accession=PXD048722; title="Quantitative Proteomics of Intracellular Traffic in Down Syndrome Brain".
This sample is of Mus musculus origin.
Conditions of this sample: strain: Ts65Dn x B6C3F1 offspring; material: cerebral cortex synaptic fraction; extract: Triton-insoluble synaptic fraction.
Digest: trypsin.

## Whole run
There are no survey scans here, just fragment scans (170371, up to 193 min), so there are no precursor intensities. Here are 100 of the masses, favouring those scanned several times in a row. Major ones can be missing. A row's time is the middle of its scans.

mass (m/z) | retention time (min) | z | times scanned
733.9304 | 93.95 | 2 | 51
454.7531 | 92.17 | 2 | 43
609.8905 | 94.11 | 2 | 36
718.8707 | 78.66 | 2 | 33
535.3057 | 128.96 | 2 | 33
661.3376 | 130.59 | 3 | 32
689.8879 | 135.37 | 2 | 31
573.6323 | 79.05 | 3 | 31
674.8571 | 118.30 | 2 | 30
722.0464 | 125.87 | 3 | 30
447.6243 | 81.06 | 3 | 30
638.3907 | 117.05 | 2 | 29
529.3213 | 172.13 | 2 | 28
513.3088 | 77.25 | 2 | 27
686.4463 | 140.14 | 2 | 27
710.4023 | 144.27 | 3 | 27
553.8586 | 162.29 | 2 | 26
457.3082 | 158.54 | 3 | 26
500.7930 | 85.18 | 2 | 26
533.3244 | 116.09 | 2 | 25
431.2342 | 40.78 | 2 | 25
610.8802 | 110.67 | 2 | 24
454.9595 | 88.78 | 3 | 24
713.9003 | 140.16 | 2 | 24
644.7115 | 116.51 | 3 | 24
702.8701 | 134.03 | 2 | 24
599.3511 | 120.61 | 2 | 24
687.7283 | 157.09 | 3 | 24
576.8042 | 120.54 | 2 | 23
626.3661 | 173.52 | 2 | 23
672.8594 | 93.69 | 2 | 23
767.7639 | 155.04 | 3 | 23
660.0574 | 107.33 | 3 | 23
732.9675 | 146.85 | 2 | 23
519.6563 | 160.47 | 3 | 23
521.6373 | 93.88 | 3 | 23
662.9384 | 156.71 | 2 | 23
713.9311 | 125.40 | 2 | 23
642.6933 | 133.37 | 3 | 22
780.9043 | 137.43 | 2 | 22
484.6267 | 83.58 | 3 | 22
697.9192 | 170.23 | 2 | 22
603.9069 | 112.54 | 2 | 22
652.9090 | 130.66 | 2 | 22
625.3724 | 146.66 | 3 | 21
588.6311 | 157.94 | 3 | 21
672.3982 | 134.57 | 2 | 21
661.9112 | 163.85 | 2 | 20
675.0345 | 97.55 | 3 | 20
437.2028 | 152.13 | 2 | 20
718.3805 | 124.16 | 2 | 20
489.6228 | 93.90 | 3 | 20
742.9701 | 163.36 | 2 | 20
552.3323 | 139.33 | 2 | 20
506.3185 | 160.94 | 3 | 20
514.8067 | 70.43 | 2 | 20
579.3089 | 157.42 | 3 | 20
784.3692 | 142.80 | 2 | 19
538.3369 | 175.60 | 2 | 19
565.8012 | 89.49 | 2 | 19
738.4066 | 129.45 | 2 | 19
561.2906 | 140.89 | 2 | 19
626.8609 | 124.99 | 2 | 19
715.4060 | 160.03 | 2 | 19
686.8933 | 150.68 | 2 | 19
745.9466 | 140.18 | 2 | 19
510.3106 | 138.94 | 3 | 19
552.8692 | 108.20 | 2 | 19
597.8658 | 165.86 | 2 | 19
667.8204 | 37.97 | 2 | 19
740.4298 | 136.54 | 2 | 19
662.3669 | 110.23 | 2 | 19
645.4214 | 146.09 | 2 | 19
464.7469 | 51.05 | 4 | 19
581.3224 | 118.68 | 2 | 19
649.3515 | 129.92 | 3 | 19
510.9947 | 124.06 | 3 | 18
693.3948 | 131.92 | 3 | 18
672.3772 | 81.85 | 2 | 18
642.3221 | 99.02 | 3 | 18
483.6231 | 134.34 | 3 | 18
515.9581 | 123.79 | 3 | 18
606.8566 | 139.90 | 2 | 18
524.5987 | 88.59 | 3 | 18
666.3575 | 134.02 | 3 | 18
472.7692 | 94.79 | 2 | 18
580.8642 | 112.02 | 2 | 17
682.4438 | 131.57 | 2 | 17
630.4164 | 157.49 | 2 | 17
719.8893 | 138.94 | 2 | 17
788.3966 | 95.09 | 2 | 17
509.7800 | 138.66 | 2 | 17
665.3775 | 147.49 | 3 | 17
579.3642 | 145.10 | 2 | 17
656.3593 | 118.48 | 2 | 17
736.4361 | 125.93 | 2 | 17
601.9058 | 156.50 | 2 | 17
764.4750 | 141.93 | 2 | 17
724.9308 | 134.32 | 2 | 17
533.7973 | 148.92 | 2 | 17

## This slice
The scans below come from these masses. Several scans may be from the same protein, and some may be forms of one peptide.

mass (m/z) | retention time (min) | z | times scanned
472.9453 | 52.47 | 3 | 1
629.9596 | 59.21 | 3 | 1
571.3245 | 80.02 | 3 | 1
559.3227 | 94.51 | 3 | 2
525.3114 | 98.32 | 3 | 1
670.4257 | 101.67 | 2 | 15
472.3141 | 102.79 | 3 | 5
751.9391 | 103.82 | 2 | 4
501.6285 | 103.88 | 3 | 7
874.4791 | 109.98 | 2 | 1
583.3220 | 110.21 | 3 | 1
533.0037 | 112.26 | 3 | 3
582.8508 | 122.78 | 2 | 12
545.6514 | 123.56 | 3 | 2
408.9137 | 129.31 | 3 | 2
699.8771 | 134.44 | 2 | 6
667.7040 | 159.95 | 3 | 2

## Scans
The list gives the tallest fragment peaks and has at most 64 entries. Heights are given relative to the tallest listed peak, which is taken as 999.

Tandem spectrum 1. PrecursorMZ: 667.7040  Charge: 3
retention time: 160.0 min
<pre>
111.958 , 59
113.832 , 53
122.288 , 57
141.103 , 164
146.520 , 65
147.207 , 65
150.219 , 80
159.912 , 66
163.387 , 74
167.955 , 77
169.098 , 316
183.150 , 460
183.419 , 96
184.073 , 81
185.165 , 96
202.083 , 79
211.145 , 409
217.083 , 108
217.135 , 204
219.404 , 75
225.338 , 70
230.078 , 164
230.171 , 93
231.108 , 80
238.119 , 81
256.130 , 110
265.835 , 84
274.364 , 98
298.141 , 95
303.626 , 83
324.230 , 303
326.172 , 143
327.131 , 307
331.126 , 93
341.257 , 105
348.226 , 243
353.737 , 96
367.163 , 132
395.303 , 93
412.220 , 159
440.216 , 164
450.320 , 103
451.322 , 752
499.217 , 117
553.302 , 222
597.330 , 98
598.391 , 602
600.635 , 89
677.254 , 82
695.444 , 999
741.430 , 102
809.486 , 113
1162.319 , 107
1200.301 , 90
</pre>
Annotated peaks: 451.322 is y1+ +K[TMTpro], 598.391 is y2+ +F, 695.444 is y3+ +P, 348.226 is y3++, 809.486 is y4+ +N, 597.330 is y8++, 230.078 is b2+ +ND, 327.131 is b3+ +P, 440.216 is b4+ +L, 553.302 is b5+ +L, 202.083 is a2+, 412.220 is a4+, 141.103 is PA-CO internal, 169.098 is PA internal, 183.150 is PL-CO internal, 211.145 is PL internal, 217.083 is SE internal, 238.119 is PAS-H2O internal, 256.130 is PAS internal, 324.230 is PLL internal, 326.172 is DPL internal, 331.126 is SEN internal, 499.217 is PASEN internal
Best candidate: NDPLLVGVPASENPFK[TMTpro]
ID confidence: almost certain
Protein: Guanine nucleotide-binding protein G(I)/G(S)/G(O) subunit gamma-7 (Gng7, Q61016)

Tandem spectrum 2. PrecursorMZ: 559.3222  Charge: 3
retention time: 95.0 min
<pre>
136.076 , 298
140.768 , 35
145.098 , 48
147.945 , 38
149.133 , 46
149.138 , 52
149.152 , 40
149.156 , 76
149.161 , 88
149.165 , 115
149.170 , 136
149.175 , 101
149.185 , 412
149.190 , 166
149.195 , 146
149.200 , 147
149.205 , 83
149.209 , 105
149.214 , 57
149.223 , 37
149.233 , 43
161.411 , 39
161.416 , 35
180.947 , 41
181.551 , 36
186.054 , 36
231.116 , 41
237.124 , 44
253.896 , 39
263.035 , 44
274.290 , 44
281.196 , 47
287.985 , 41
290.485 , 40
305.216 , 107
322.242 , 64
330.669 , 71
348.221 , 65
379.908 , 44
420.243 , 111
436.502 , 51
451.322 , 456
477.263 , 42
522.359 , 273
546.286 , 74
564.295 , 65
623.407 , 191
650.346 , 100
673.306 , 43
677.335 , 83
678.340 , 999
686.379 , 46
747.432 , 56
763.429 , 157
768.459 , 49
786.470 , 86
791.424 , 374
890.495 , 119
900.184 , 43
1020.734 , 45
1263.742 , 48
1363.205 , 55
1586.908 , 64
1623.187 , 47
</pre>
Annotated peaks: 451.322 is y1+ +K[TMTpro], 522.359 is y2+ +A, 623.407 is y3+ +T, 786.470 is y4+ +Y, 420.243 is b1+ +[TMTpro]-D, 477.263 is b2+ +G, 564.295 is b3+ +S, 678.340 is b4+ +N, 791.424 is b5+ +I, 890.495 is b6+ +V, 768.459 is y4-H2O+, 546.286 is b3-H2O+, 650.346 is a4+, 763.429 is a5+, 136.076 is imm(Y), 305.216 is tag ion
Best candidate: [TMTpro]-DGSNIVYTAK[TMTpro]
ID confidence: almost certain
Protein: DnaJ homolog subfamily B member 4 (Dnajb4, Q9D832)

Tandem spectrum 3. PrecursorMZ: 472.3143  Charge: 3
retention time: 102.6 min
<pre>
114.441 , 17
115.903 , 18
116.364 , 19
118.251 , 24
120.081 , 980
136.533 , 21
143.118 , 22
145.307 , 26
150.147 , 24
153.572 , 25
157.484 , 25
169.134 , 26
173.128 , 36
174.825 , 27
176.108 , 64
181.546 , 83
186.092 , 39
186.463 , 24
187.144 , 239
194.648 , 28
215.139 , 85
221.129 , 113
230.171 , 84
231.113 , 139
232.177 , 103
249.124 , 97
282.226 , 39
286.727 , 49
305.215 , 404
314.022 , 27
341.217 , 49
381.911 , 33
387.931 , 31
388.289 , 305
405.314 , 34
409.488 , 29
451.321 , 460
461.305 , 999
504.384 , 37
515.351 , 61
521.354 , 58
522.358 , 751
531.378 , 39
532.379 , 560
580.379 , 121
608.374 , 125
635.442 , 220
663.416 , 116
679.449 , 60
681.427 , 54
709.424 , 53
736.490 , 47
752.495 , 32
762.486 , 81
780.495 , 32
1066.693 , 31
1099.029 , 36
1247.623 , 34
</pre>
Annotated peaks: 451.321 is y1+ +K[TMTpro], 522.358 is y2+ +A, 635.442 is y3+ +L, 736.490 is y4+ +T, 532.379 is b2+ +VK[TMTpro], 679.449 is b3+ +F, 780.495 is b4+ +T, 515.351 is b2-NH3+, 762.486 is b4-H2O+, 504.384 is a2+, 752.495 is a4+, 187.144 is TL-CO internal, 215.139 is TL internal, 221.129 is FT-CO internal, 231.113 is FT-H2O internal, 249.124 is FT internal, 580.379 is K[TMTpro]F internal, 663.416 is K[TMTpro]FT-H2O internal, 681.427 is K[TMTpro]FT internal, 120.081 is imm(F), 305.215 is tag ion
Best candidate: VK[TMTpro]FTLAK[TMTpro]
ID confidence: almost certain
Protein: Small ribosomal subunit protein uS4 (Rps9, Q6ZWN5)

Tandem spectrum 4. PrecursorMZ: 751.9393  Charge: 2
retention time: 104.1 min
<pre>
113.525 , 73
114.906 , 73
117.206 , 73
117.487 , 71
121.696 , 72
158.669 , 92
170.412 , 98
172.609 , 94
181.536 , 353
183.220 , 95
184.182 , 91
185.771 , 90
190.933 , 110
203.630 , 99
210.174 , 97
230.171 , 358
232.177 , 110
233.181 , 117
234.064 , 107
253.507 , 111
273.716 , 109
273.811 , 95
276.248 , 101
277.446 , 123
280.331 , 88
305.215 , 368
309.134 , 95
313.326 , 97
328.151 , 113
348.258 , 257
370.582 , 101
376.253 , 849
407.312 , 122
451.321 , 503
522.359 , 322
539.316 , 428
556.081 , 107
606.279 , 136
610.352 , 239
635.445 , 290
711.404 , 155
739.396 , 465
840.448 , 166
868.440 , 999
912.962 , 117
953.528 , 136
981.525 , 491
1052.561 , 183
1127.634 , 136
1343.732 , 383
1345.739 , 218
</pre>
Annotated peaks: 451.321 is y1+ +K[TMTpro], 522.359 is y2+ +A, 635.445 is y3+ +L, 1127.634 is y7+, 376.253 is b1+ +[TMTpro]-A, 539.316 is b2+ +Y, 610.352 is b3+ +A, 739.396 is b4+ +E, 868.440 is b5+ +E, 981.525 is b6+ +L, 1052.561 is b7+ +A, 348.258 is a1+, 711.404 is a4+, 840.448 is a5+, 953.528 is a6+, 305.215 is tag ion
Best candidate: [TMTpro]-AYAEELAK[TMTpro]
ID confidence: almost certain
Protein: Very-long-chain 3-oxoacyl-CoA reductase (Hsd17b12, O70503)

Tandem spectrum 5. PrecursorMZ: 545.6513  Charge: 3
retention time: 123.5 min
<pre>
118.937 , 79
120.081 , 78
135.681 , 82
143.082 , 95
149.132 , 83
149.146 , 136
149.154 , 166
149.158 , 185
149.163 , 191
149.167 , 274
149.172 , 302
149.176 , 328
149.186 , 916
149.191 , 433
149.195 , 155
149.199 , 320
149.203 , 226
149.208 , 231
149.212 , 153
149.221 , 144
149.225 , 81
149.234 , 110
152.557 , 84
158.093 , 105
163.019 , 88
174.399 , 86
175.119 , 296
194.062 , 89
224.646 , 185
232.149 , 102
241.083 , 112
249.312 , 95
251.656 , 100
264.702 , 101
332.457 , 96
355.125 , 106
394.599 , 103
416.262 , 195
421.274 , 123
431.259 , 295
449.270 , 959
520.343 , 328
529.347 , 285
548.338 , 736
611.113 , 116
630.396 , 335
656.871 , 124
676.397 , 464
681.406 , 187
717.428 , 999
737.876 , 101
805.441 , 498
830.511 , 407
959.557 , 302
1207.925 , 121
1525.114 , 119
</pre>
Annotated peaks: 175.119 is y1+ +R, 416.262 is y3+ +QI, 529.347 is y4+ +I, 630.396 is y5+ +T, 717.428 is y6+ +S, 830.511 is y7+ +L, 959.557 is y8+ +E, 449.270 is b2+ +[TMTpro]-GS, 548.338 is b3+ +V, 676.397 is b4+ +Q, 805.441 is b5+ +E, 158.093 is y1-NH3+, 431.259 is b2-H2O+, 421.274 is a2+, 520.343 is a3+
Best candidate: [TMTpro]-GSVQELSTIQIR
ID confidence: almost certain
Protein: A-type voltage-gated potassium channel KCND2 (Kcnd2, Q9Z0V2)

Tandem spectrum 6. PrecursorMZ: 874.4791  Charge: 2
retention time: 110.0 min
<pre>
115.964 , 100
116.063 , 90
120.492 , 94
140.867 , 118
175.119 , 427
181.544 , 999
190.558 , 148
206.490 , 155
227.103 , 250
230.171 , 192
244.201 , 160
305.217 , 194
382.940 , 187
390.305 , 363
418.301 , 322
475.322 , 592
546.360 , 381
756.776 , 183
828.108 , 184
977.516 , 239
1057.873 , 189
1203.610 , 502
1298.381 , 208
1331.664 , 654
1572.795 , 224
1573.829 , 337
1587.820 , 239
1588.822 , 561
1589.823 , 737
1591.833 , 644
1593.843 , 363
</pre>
Annotated peaks: 175.119 is y1+ +R, 418.301 is b1+ +[TMTpro]-L, 475.322 is b2+ +G, 546.360 is b3+ +A, 390.305 is a1+, 305.217 is tag ion
Best candidate: [TMTpro]-LGAPENSGISTLER
ID confidence: highly likely
Protein: FERM, ARHGEF and pleckstrin domain-containing protein 1 (Farp1, F8VPU2)

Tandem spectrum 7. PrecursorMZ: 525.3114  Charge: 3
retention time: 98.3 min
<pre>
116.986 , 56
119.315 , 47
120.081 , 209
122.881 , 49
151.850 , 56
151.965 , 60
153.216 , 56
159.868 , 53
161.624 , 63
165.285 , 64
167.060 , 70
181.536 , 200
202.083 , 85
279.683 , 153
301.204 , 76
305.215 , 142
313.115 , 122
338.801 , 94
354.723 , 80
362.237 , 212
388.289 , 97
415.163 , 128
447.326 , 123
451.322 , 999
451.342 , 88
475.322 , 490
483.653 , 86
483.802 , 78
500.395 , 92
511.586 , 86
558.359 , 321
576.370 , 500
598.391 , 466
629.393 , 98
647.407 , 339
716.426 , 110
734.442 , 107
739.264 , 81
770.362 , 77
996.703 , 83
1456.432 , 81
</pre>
Annotated peaks: 451.322 is y1+ +K[TMTpro], 598.391 is y2+ +F, 362.237 is b1+ +[TMTpro]-G, 475.322 is b2+ +L, 576.370 is b3+ +T, 647.407 is b4+ +A, 734.442 is b5+ +S, 558.359 is b3-H2O+, 629.393 is b4-H2O+, 716.426 is b5-H2O+, 447.326 is a2+, 202.083 is SN internal, 120.081 is imm(F), 305.215 is tag ion
Best candidate: [TMTpro]-GLTASNQFK[TMTpro]
ID confidence: almost certain
Protein: FERM, ARHGEF and pleckstrin domain-containing protein 1 (Farp1, F8VPU2)

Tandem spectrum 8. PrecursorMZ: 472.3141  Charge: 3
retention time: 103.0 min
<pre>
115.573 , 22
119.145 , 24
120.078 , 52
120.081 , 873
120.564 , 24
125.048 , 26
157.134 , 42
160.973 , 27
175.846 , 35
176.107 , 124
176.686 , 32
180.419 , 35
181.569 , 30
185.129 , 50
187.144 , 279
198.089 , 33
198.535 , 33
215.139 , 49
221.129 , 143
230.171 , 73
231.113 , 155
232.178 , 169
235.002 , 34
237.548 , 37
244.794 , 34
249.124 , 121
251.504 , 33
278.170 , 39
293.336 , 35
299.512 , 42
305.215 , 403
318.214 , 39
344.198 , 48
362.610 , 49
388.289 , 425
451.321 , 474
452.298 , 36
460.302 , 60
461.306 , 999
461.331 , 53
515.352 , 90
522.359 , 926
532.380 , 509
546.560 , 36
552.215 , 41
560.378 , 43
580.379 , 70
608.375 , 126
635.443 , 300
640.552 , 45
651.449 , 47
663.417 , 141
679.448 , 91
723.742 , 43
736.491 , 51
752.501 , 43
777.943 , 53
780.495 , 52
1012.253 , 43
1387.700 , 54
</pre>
The same precursor as scan 3 and at about the same time. Shared peaks include scan 3's b2+, b3+, b4+, y1+, y2+, y3+ and y4+.
Annotated peaks: 451.321 is y1+ +K[TMTpro], 522.359 is y2+ +A, 635.443 is y3+ +L, 736.491 is y4+ +T, 532.380 is b2+ +VK[TMTpro], 679.448 is b3+ +F, 780.495 is b4+ +T, 515.352 is b2-NH3+, 651.449 is a3+, 752.501 is a4+, 157.134 is LA-CO internal, 185.129 is LA internal, 187.144 is TL-CO internal, 215.139 is TL internal, 221.129 is FT-CO internal, 231.113 is FT-H2O internal, 249.124 is FT internal, 580.379 is K[TMTpro]F internal, 120.081 is imm(F), 305.215 is tag ion
Best candidate: VK[TMTpro]FTLAK[TMTpro]
ID confidence: almost certain
Protein: Small ribosomal subunit protein uS4 (Rps9, Q6ZWN5)

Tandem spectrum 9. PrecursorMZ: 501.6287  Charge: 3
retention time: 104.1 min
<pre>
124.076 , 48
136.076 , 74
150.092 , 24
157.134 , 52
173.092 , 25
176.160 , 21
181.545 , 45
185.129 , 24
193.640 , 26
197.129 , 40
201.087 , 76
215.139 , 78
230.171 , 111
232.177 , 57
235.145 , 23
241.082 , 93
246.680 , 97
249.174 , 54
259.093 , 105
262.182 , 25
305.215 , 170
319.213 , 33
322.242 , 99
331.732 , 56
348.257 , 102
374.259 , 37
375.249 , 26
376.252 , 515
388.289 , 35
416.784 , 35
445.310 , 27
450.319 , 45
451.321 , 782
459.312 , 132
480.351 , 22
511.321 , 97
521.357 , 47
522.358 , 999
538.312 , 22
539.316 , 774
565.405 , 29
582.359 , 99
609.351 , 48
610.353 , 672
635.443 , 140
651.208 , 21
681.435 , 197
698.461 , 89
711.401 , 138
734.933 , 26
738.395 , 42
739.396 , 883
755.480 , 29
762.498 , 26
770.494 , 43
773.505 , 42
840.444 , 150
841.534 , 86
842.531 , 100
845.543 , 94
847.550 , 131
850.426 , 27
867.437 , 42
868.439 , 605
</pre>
The same neutral mass as scan 4, at another charge and at about the same time. The peaks in common include that scan's b1+, b2+, b3+, b4+, b5+, y1+, y2+ and y3+.
Annotated peaks: 451.321 is y1+ +K[TMTpro], 522.358 is y2+ +A, 635.443 is y3+ +L, 376.252 is b1+ +[TMTpro]-A, 539.316 is b2+ +Y, 610.353 is b3+ +A, 739.396 is b4+ +E, 868.439 is b5+ +E, 850.426 is b5-H2O+, 348.257 is a1+, 511.321 is a2+, 582.359 is a3+, 711.401 is a4+, 840.444 is a5+, 157.134 is LA-CO internal, 173.092 is AE-CO internal, 185.129 is LA internal, 201.087 is AE internal, 241.082 is EE-H2O internal, 259.093 is EE internal, 136.076 is imm(Y), 305.215 is tag ion
Best candidate: [TMTpro]-AYAEELAK[TMTpro]
ID confidence: almost certain
Protein: Very-long-chain 3-oxoacyl-CoA reductase (Hsd17b12, O70503)

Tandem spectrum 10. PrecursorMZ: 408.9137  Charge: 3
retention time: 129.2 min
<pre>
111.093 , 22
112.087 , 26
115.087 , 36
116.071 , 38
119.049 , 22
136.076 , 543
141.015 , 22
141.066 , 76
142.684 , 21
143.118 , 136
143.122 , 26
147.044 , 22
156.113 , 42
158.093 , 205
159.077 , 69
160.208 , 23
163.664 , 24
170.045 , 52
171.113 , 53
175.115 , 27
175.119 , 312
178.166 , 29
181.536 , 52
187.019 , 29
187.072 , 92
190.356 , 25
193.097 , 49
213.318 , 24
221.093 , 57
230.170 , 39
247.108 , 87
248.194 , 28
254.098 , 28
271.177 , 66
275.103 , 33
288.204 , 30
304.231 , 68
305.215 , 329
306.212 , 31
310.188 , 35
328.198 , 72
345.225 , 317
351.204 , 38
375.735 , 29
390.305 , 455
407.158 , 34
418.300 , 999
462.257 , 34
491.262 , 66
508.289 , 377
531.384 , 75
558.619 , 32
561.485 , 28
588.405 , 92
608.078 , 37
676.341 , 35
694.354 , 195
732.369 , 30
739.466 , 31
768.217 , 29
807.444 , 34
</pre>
Annotated peaks: 175.119 is y1+ +R, 288.204 is y2+ +L, 345.225 is y3+ +G, 508.289 is y4+ +Y, 694.354 is y6+ +GE, 807.444 is y7+ +I, 418.300 is b1+ +[TMTpro]-L, 531.384 is b2+ +I, 588.405 is b3+ +G, 158.093 is y1-NH3+, 271.177 is y2-NH3+, 328.198 is y3-NH3+, 491.262 is y4-NH3+, 676.341 is y6-H2O+, 390.305 is a1+, 143.118 is IG-CO internal, 159.077 is GE-CO internal, 171.113 is IG internal, 187.072 is GE internal, 193.097 is YG-CO internal, 221.093 is YG internal, 407.158 is GEYG internal, 112.087 is imm(R-NH3), 136.076 is imm(Y), 305.215 is tag ion
Best candidate: [TMTpro]-LIGEYGLR
ID confidence: almost certain
Protein: Small ribosomal subunit protein uS4 (Rps9, Q6ZWN5)

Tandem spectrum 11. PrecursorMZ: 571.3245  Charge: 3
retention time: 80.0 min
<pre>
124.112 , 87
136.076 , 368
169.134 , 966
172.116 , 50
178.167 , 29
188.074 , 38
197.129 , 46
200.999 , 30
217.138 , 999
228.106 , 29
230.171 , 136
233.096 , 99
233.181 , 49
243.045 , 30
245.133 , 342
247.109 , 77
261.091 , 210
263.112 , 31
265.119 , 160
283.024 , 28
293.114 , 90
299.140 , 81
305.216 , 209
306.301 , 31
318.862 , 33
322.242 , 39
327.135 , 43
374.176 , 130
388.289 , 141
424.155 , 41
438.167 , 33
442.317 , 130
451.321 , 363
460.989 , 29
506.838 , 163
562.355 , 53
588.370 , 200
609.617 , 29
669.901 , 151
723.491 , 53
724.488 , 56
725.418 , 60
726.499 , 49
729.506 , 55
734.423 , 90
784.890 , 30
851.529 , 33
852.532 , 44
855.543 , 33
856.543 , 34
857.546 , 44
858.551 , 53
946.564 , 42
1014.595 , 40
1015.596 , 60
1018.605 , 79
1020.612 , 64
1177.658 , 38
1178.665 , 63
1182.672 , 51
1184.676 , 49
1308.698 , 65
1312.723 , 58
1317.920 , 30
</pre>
Annotated peaks: no ion series assigned
Best candidate: unassigned

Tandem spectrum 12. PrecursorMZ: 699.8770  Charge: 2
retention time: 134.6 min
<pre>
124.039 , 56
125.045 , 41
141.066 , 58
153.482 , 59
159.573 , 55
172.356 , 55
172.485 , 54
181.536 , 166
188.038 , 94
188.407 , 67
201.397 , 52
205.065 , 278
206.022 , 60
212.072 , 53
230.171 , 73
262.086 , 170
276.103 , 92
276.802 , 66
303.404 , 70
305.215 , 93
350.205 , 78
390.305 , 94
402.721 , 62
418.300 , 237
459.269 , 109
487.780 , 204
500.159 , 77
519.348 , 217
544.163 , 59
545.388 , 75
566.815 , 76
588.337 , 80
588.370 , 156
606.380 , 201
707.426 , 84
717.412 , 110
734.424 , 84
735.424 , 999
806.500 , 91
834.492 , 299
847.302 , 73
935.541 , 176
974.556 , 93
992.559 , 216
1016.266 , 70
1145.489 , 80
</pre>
Annotated peaks: 418.300 is b1+ +[TMTpro]-L, 519.348 is b2+ +T, 606.380 is b3+ +S, 735.424 is b4+ +E, 834.492 is b5+ +V, 935.541 is b6+ +T, 992.559 is b7+ +G, 588.370 is b3-H2O+, 717.412 is b4-H2O+, 974.556 is b7-H2O+, 390.305 is a1+, 707.426 is a4+, 806.500 is a5+, 205.065 is GM[Oxidation] internal, 262.086 is GM[Oxidation]G internal, 276.103 is M[Oxidation]GA internal, 305.215 is tag ion
Best candidate: [TMTpro]-LTSEVTGM[Oxidation]GAL
ID confidence: almost certain
Protein: Poly(rC)-binding protein 3 (Pcbp3, P57722)

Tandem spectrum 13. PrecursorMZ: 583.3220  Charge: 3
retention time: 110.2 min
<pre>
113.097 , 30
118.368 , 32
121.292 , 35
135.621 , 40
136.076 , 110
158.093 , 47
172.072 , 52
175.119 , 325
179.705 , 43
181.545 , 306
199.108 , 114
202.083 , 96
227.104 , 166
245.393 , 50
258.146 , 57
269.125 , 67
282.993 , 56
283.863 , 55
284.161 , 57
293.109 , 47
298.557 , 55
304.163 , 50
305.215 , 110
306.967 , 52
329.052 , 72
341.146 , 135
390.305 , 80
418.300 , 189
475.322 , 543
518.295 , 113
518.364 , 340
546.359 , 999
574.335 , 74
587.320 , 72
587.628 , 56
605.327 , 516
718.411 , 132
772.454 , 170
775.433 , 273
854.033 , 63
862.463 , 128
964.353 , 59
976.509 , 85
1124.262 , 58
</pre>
The same neutral mass as scan 6, at another charge and at about the same time. Recurring here: that scan's b1+, b2+, b3+ and y1+.
Annotated peaks: 175.119 is y1+ +R, 304.163 is y2+ +E, 518.295 is y4+ +TL, 605.327 is y5+ +S, 718.411 is y6+ +I, 775.433 is y7+ +G, 862.463 is y8+ +S, 976.509 is y9+ +N, 418.300 is b1+ +[TMTpro]-L, 475.322 is b2+ +G, 546.359 is b3+ +A, 772.454 is b5+ +PE, 158.093 is y1-NH3+, 587.320 is y5-H2O+, 390.305 is a1+, 518.364 is a3+, 199.108 is PE-CO internal, 202.083 is NS internal, 227.104 is PE internal, 258.146 is SGI internal, 341.146 is PEN internal, 305.215 is tag ion
Best candidate: [TMTpro]-LGAPENSGISTLER
ID confidence: almost certain
Protein: FERM, ARHGEF and pleckstrin domain-containing protein 1 (Farp1, F8VPU2)

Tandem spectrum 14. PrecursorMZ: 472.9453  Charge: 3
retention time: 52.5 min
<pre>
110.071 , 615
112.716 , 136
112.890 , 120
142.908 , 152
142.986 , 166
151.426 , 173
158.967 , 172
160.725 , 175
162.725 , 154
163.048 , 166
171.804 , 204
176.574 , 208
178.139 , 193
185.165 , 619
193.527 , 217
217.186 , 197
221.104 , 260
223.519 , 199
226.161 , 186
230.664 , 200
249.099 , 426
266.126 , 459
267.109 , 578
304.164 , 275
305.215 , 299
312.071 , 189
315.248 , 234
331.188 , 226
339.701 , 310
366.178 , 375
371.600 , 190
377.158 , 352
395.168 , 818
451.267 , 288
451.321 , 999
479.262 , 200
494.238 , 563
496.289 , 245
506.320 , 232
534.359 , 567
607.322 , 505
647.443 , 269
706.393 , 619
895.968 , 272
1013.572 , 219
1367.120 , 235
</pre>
Annotated peaks: 451.321 is y1+ +K[TMTpro], 226.161 is y1++, 479.262 is b4+, 607.322 is b5+ +Q, 304.164 is b5++, 706.393 is b6+ +V, 534.359 is y2-CH4SO+, 647.443 is y3-CH4SO+, 185.165 is a2+, 451.267 is a4+, 366.178 is VEH internal, 377.158 is EHQ-H2O internal, 395.168 is EHQ internal, 494.238 is VEHQ internal, 110.071 is imm(H), 305.215 is tag ion
Best candidate: IVEHQVLM[Oxidation]K[TMTpro]
ID confidence: highly likely
Protein: Calcium/calmodulin-dependent protein kinase type IV (Camk4, P08414)

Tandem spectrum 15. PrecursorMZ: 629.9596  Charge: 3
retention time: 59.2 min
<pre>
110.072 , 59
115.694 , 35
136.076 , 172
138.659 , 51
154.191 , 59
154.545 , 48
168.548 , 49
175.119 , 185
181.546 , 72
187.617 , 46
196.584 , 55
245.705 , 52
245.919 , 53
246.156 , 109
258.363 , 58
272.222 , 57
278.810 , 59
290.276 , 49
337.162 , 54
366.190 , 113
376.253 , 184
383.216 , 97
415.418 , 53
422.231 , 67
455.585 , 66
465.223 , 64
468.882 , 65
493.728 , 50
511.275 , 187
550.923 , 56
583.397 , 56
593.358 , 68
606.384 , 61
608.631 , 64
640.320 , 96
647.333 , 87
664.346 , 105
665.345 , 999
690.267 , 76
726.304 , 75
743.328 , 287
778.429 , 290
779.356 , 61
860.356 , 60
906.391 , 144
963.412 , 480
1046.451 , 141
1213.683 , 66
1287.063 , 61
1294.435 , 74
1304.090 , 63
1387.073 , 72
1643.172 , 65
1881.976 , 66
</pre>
Annotated peaks: 175.119 is y1+ +R, 246.156 is y2+ +A, 383.216 is y3+ +H, 511.275 is y4+ +Q, 640.320 is y5+ +E, 743.328 is y6+ +C, 906.391 is y7+ +Y, 963.412 is y8+ +G, 376.253 is b1+ +[TMTpro]-A, 665.345 is b4+ +SSD, 778.429 is b5+ +L, 366.190 is y3-NH3+, 726.304 is y6-NH3+, 1046.451 is y9-CH4SO+, 647.333 is b4-H2O+, 608.631 is precursor-CH4SO+++, 337.162 is QHA internal, 110.072 is imm(H), 136.076 is imm(Y)
Best candidate: [TMTpro]-ASSDLM[Oxidation]GYCEQHAR
ID confidence: almost certain
Protein: Guanine nucleotide-binding protein G(I)/G(S)/G(O) subunit gamma-7 (Gng7, Q61016)

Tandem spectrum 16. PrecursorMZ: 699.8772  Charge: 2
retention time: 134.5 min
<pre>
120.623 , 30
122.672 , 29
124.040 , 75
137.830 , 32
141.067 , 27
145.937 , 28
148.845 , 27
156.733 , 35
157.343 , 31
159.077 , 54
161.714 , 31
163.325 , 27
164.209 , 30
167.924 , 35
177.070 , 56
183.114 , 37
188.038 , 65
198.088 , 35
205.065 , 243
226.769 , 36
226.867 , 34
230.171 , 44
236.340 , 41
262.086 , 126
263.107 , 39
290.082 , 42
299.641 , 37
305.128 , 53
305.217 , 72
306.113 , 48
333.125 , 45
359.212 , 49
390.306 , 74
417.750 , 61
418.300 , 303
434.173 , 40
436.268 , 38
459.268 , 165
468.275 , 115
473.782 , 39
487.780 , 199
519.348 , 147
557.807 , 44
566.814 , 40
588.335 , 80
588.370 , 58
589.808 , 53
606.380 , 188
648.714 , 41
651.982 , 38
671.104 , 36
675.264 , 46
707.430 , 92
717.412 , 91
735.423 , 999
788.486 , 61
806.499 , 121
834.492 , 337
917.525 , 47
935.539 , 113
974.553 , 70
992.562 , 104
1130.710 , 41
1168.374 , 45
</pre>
The same precursor as scan 12 and at about the same time. Recurring here: scan 12's b1+, b2+, b3+, b4+, b5+, b6+ and b7+.
Annotated peaks: 418.300 is b1+ +[TMTpro]-L, 519.348 is b2+ +T, 606.380 is b3+ +S, 735.423 is b4+ +E, 834.492 is b5+ +V, 935.539 is b6+ +T, 992.562 is b7+ +G, 588.370 is b3-H2O+, 717.412 is b4-H2O+, 917.525 is b6-H2O+, 974.553 is b7-H2O+, 390.306 is a1+, 707.430 is a4+, 806.499 is a5+, 141.067 is TG-H2O internal, 159.077 is TG internal, 177.070 is GM[Oxidation]-CO internal, 205.065 is GM[Oxidation] internal, 262.086 is GM[Oxidation]G internal, 306.113 is TGM[Oxidation] internal, 333.125 is GM[Oxidation]GA internal, 305.217 is tag ion
Best candidate: [TMTpro]-LTSEVTGM[Oxidation]GAL
ID confidence: almost certain
Protein: Poly(rC)-binding protein 3 (Pcbp3, P57722)

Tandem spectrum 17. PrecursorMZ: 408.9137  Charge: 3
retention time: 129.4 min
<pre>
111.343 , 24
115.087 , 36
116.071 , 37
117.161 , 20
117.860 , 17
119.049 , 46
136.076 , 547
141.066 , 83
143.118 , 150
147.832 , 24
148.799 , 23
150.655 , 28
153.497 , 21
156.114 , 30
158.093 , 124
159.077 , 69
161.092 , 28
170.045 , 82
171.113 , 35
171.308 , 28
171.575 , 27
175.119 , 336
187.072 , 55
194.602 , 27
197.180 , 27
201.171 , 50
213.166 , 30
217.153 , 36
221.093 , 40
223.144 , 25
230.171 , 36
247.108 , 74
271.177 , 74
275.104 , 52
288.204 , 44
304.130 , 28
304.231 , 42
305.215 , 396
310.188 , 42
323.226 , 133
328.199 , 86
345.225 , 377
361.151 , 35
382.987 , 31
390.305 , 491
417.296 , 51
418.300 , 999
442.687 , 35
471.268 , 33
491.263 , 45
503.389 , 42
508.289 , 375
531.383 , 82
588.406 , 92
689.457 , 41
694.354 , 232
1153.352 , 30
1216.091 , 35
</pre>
Same precursor as scan 10 and at about the same time. The peaks in common include that scan's b1+, b2+, b3+, y1+, y2+, y3+, y4+ and y6+.
Annotated peaks: 175.119 is y1+ +R, 288.204 is y2+ +L, 345.225 is y3+ +G, 508.289 is y4+ +Y, 694.354 is y6+ +GE, 418.300 is b1+ +[TMTpro]-L, 531.383 is b2+ +I, 588.406 is b3+ +G, 158.093 is y1-NH3+, 271.177 is y2-NH3+, 328.199 is y3-NH3+, 491.263 is y4-NH3+, 390.305 is a1+, 503.389 is a2+, 143.118 is IG-CO internal, 159.077 is GE-CO internal, 171.113 is IG internal, 187.072 is GE internal, 221.093 is YG internal, 136.076 is imm(Y), 305.215 is tag ion
Best candidate: [TMTpro]-LIGEYGLR
ID confidence: almost certain
Protein: Small ribosomal subunit protein uS4 (Rps9, Q6ZWN5)

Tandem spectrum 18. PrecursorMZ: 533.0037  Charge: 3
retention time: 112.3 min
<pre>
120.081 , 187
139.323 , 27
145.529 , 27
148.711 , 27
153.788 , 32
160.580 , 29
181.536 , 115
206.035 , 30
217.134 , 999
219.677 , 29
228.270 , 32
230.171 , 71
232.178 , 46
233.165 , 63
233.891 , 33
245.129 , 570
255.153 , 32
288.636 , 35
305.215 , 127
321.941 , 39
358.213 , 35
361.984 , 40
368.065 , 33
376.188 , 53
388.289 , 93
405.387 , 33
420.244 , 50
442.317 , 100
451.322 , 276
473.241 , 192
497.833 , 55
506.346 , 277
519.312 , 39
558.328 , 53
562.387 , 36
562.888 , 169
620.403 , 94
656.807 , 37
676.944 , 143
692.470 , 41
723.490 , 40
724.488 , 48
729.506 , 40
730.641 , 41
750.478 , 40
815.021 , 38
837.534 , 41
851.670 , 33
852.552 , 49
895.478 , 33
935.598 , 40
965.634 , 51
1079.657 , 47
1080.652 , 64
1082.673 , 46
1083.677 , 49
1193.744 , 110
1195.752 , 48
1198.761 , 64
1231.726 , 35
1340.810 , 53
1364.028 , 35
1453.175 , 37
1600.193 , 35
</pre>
Annotated peaks: 451.322 is y1+ +K[TMTpro], 442.317 is y2++ +K[TMTpro], 506.346 is y3++ +Q, 562.888 is y4++ +I, 620.403 is y5++ +D, 676.944 is y6++ +L, 750.478 is y7++ +F, 245.129 is b2+ +PF, 358.213 is b3+ +L, 473.241 is b4+ +D, 497.833 is y3-NH3++, 217.134 is a2+, 376.188 is FLD internal, 120.081 is imm(F), 305.215 is tag ion
Best candidate: PFLDIQK[TMTpro]K[TMTpro]
ID confidence: almost certain
Protein: NADH dehydrogenase [ubiquinone] iron-sulfur protein 5 (Ndufs5, Q99LY9)

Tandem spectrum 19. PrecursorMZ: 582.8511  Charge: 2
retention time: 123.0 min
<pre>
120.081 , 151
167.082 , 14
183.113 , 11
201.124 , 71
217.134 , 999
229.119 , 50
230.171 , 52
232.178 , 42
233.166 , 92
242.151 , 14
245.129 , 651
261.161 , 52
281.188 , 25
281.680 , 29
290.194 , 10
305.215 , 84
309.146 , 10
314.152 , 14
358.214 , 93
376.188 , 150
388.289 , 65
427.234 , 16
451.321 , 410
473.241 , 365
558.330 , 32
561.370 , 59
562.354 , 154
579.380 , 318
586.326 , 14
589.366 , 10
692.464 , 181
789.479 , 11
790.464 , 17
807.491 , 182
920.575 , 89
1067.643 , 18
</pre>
Against scan 18, this peptide measures about 432.30 Da lighter. The peaks in common include scan 18's b2+, b3+, b4+ and y1+.
Annotated peaks: 451.321 is y1+ +K[TMTpro], 579.380 is y2+ +Q, 692.464 is y3+ +I, 807.491 is y4+ +D, 920.575 is y5+ +L, 1067.643 is y6+ +F, 245.129 is b2+ +PF, 358.214 is b3+ +L, 473.241 is b4+ +D, 586.326 is b5+ +I, 561.370 is y2-H2O+, 562.354 is y2-NH3+, 789.479 is y4-H2O+, 790.464 is y4-NH3+, 217.134 is a2+, 558.330 is a5+, 201.124 is LD-CO internal, 229.119 is LD internal, 233.166 is FL-CO internal, 242.151 is IQ internal, 261.161 is FL internal, 376.188 is FLD internal, 120.081 is imm(F), 305.215 is tag ion
Best candidate: PFLDIQK[TMTpro]
ID confidence: almost certain
Protein: NADH dehydrogenase [ubiquinone] iron-sulfur protein 5 (Ndufs5, Q99LY9)

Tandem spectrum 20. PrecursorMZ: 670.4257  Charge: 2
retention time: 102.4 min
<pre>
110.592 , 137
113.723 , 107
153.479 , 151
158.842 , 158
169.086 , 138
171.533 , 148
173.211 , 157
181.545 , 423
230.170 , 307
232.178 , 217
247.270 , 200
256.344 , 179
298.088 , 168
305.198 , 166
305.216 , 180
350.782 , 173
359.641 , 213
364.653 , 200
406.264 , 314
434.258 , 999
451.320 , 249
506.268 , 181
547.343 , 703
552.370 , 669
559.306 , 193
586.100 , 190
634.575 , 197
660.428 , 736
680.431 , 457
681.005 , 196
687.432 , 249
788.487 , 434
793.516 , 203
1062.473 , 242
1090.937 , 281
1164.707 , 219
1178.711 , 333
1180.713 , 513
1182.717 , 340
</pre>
Annotated peaks: 451.320 is y1+ +K[TMTpro], 680.431 is y4+ +SAA, 793.516 is y5+ +L, 434.258 is b1+ +[TMTpro]-E, 547.343 is b2+ +L, 660.428 is b3+ +L, 406.264 is a1+, 305.216 is tag ion
Best candidate: [TMTpro]-ELLSAAK[TMTpro]
ID confidence: more likely than not
Protein: Ankyrin repeat- and BTB/POZ domain-containing protein 3 (Abtb3, Q6GQW0), if the peptide is right

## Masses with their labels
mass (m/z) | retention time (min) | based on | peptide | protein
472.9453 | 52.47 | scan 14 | IVEHQVLM[Oxidation]K[TMTpro] | Camk4
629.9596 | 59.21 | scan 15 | [TMTpro]-ASSDLM[Oxidation]GYCEQHAR | Gng7
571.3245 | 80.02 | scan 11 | unassigned | -
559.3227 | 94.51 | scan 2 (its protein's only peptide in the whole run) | [TMTpro]-DGSNIVYTAK[TMTpro] | Dnajb4 (rests on one peptide)
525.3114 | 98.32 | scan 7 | [TMTpro]-GLTASNQFK[TMTpro] | Farp1
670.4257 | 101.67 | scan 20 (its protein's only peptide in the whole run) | [TMTpro]-ELLSAAK[TMTpro] (uncertain) | Abtb3, if the peptide is right (rests on one peptide)
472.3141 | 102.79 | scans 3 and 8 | VK[TMTpro]FTLAK[TMTpro] | Rps9
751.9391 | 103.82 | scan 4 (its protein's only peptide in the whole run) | [TMTpro]-AYAEELAK[TMTpro] | Hsd17b12 (rests on one peptide)
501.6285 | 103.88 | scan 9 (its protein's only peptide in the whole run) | [TMTpro]-AYAEELAK[TMTpro] | Hsd17b12 (rests on one peptide)
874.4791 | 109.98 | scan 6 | [TMTpro]-LGAPENSGISTLER | Farp1
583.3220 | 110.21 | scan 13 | [TMTpro]-LGAPENSGISTLER | Farp1
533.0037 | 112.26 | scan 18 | PFLDIQK[TMTpro]K[TMTpro] | Ndufs5
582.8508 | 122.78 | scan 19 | PFLDIQK[TMTpro] | Ndufs5
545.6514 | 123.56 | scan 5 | [TMTpro]-GSVQELSTIQIR | Kcnd2
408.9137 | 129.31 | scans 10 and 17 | [TMTpro]-LIGEYGLR | Rps9
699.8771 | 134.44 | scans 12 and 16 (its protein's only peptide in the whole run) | [TMTpro]-LTSEVTGM[Oxidation]GAL | Pcbp3 (rests on one peptide)
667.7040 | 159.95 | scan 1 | NDPLLVGVPASENPFK[TMTpro] | Gng7

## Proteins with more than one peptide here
- Scans 1 and 15: 2 peptides of Guanine nucleotide-binding protein G(I)/G(S)/G(O) subunit gamma-7 (Gng7, Q61016). These scans cover residues 31-60 of its 68 residues.
- Scans 3, 8, 10 and 17: 2 peptides of Small ribosomal subunit protein uS4 (Rps9, Q6ZWN5). These scans cover residues 31-38 and 46-52 of its 194 residues.
- Scans 6, 7 and 13: 2 peptides of FERM, ARHGEF and pleckstrin domain-containing protein 1 (Farp1, F8VPU2). These scans cover residues 14-27 and 795-803 of its 1048 residues.
- Scans 18 and 19: 2 peptides of NADH dehydrogenase [ubiquinone] iron-sulfur protein 5 (Ndufs5, Q99LY9). These scans cover residues 2-9 of its 106 residues.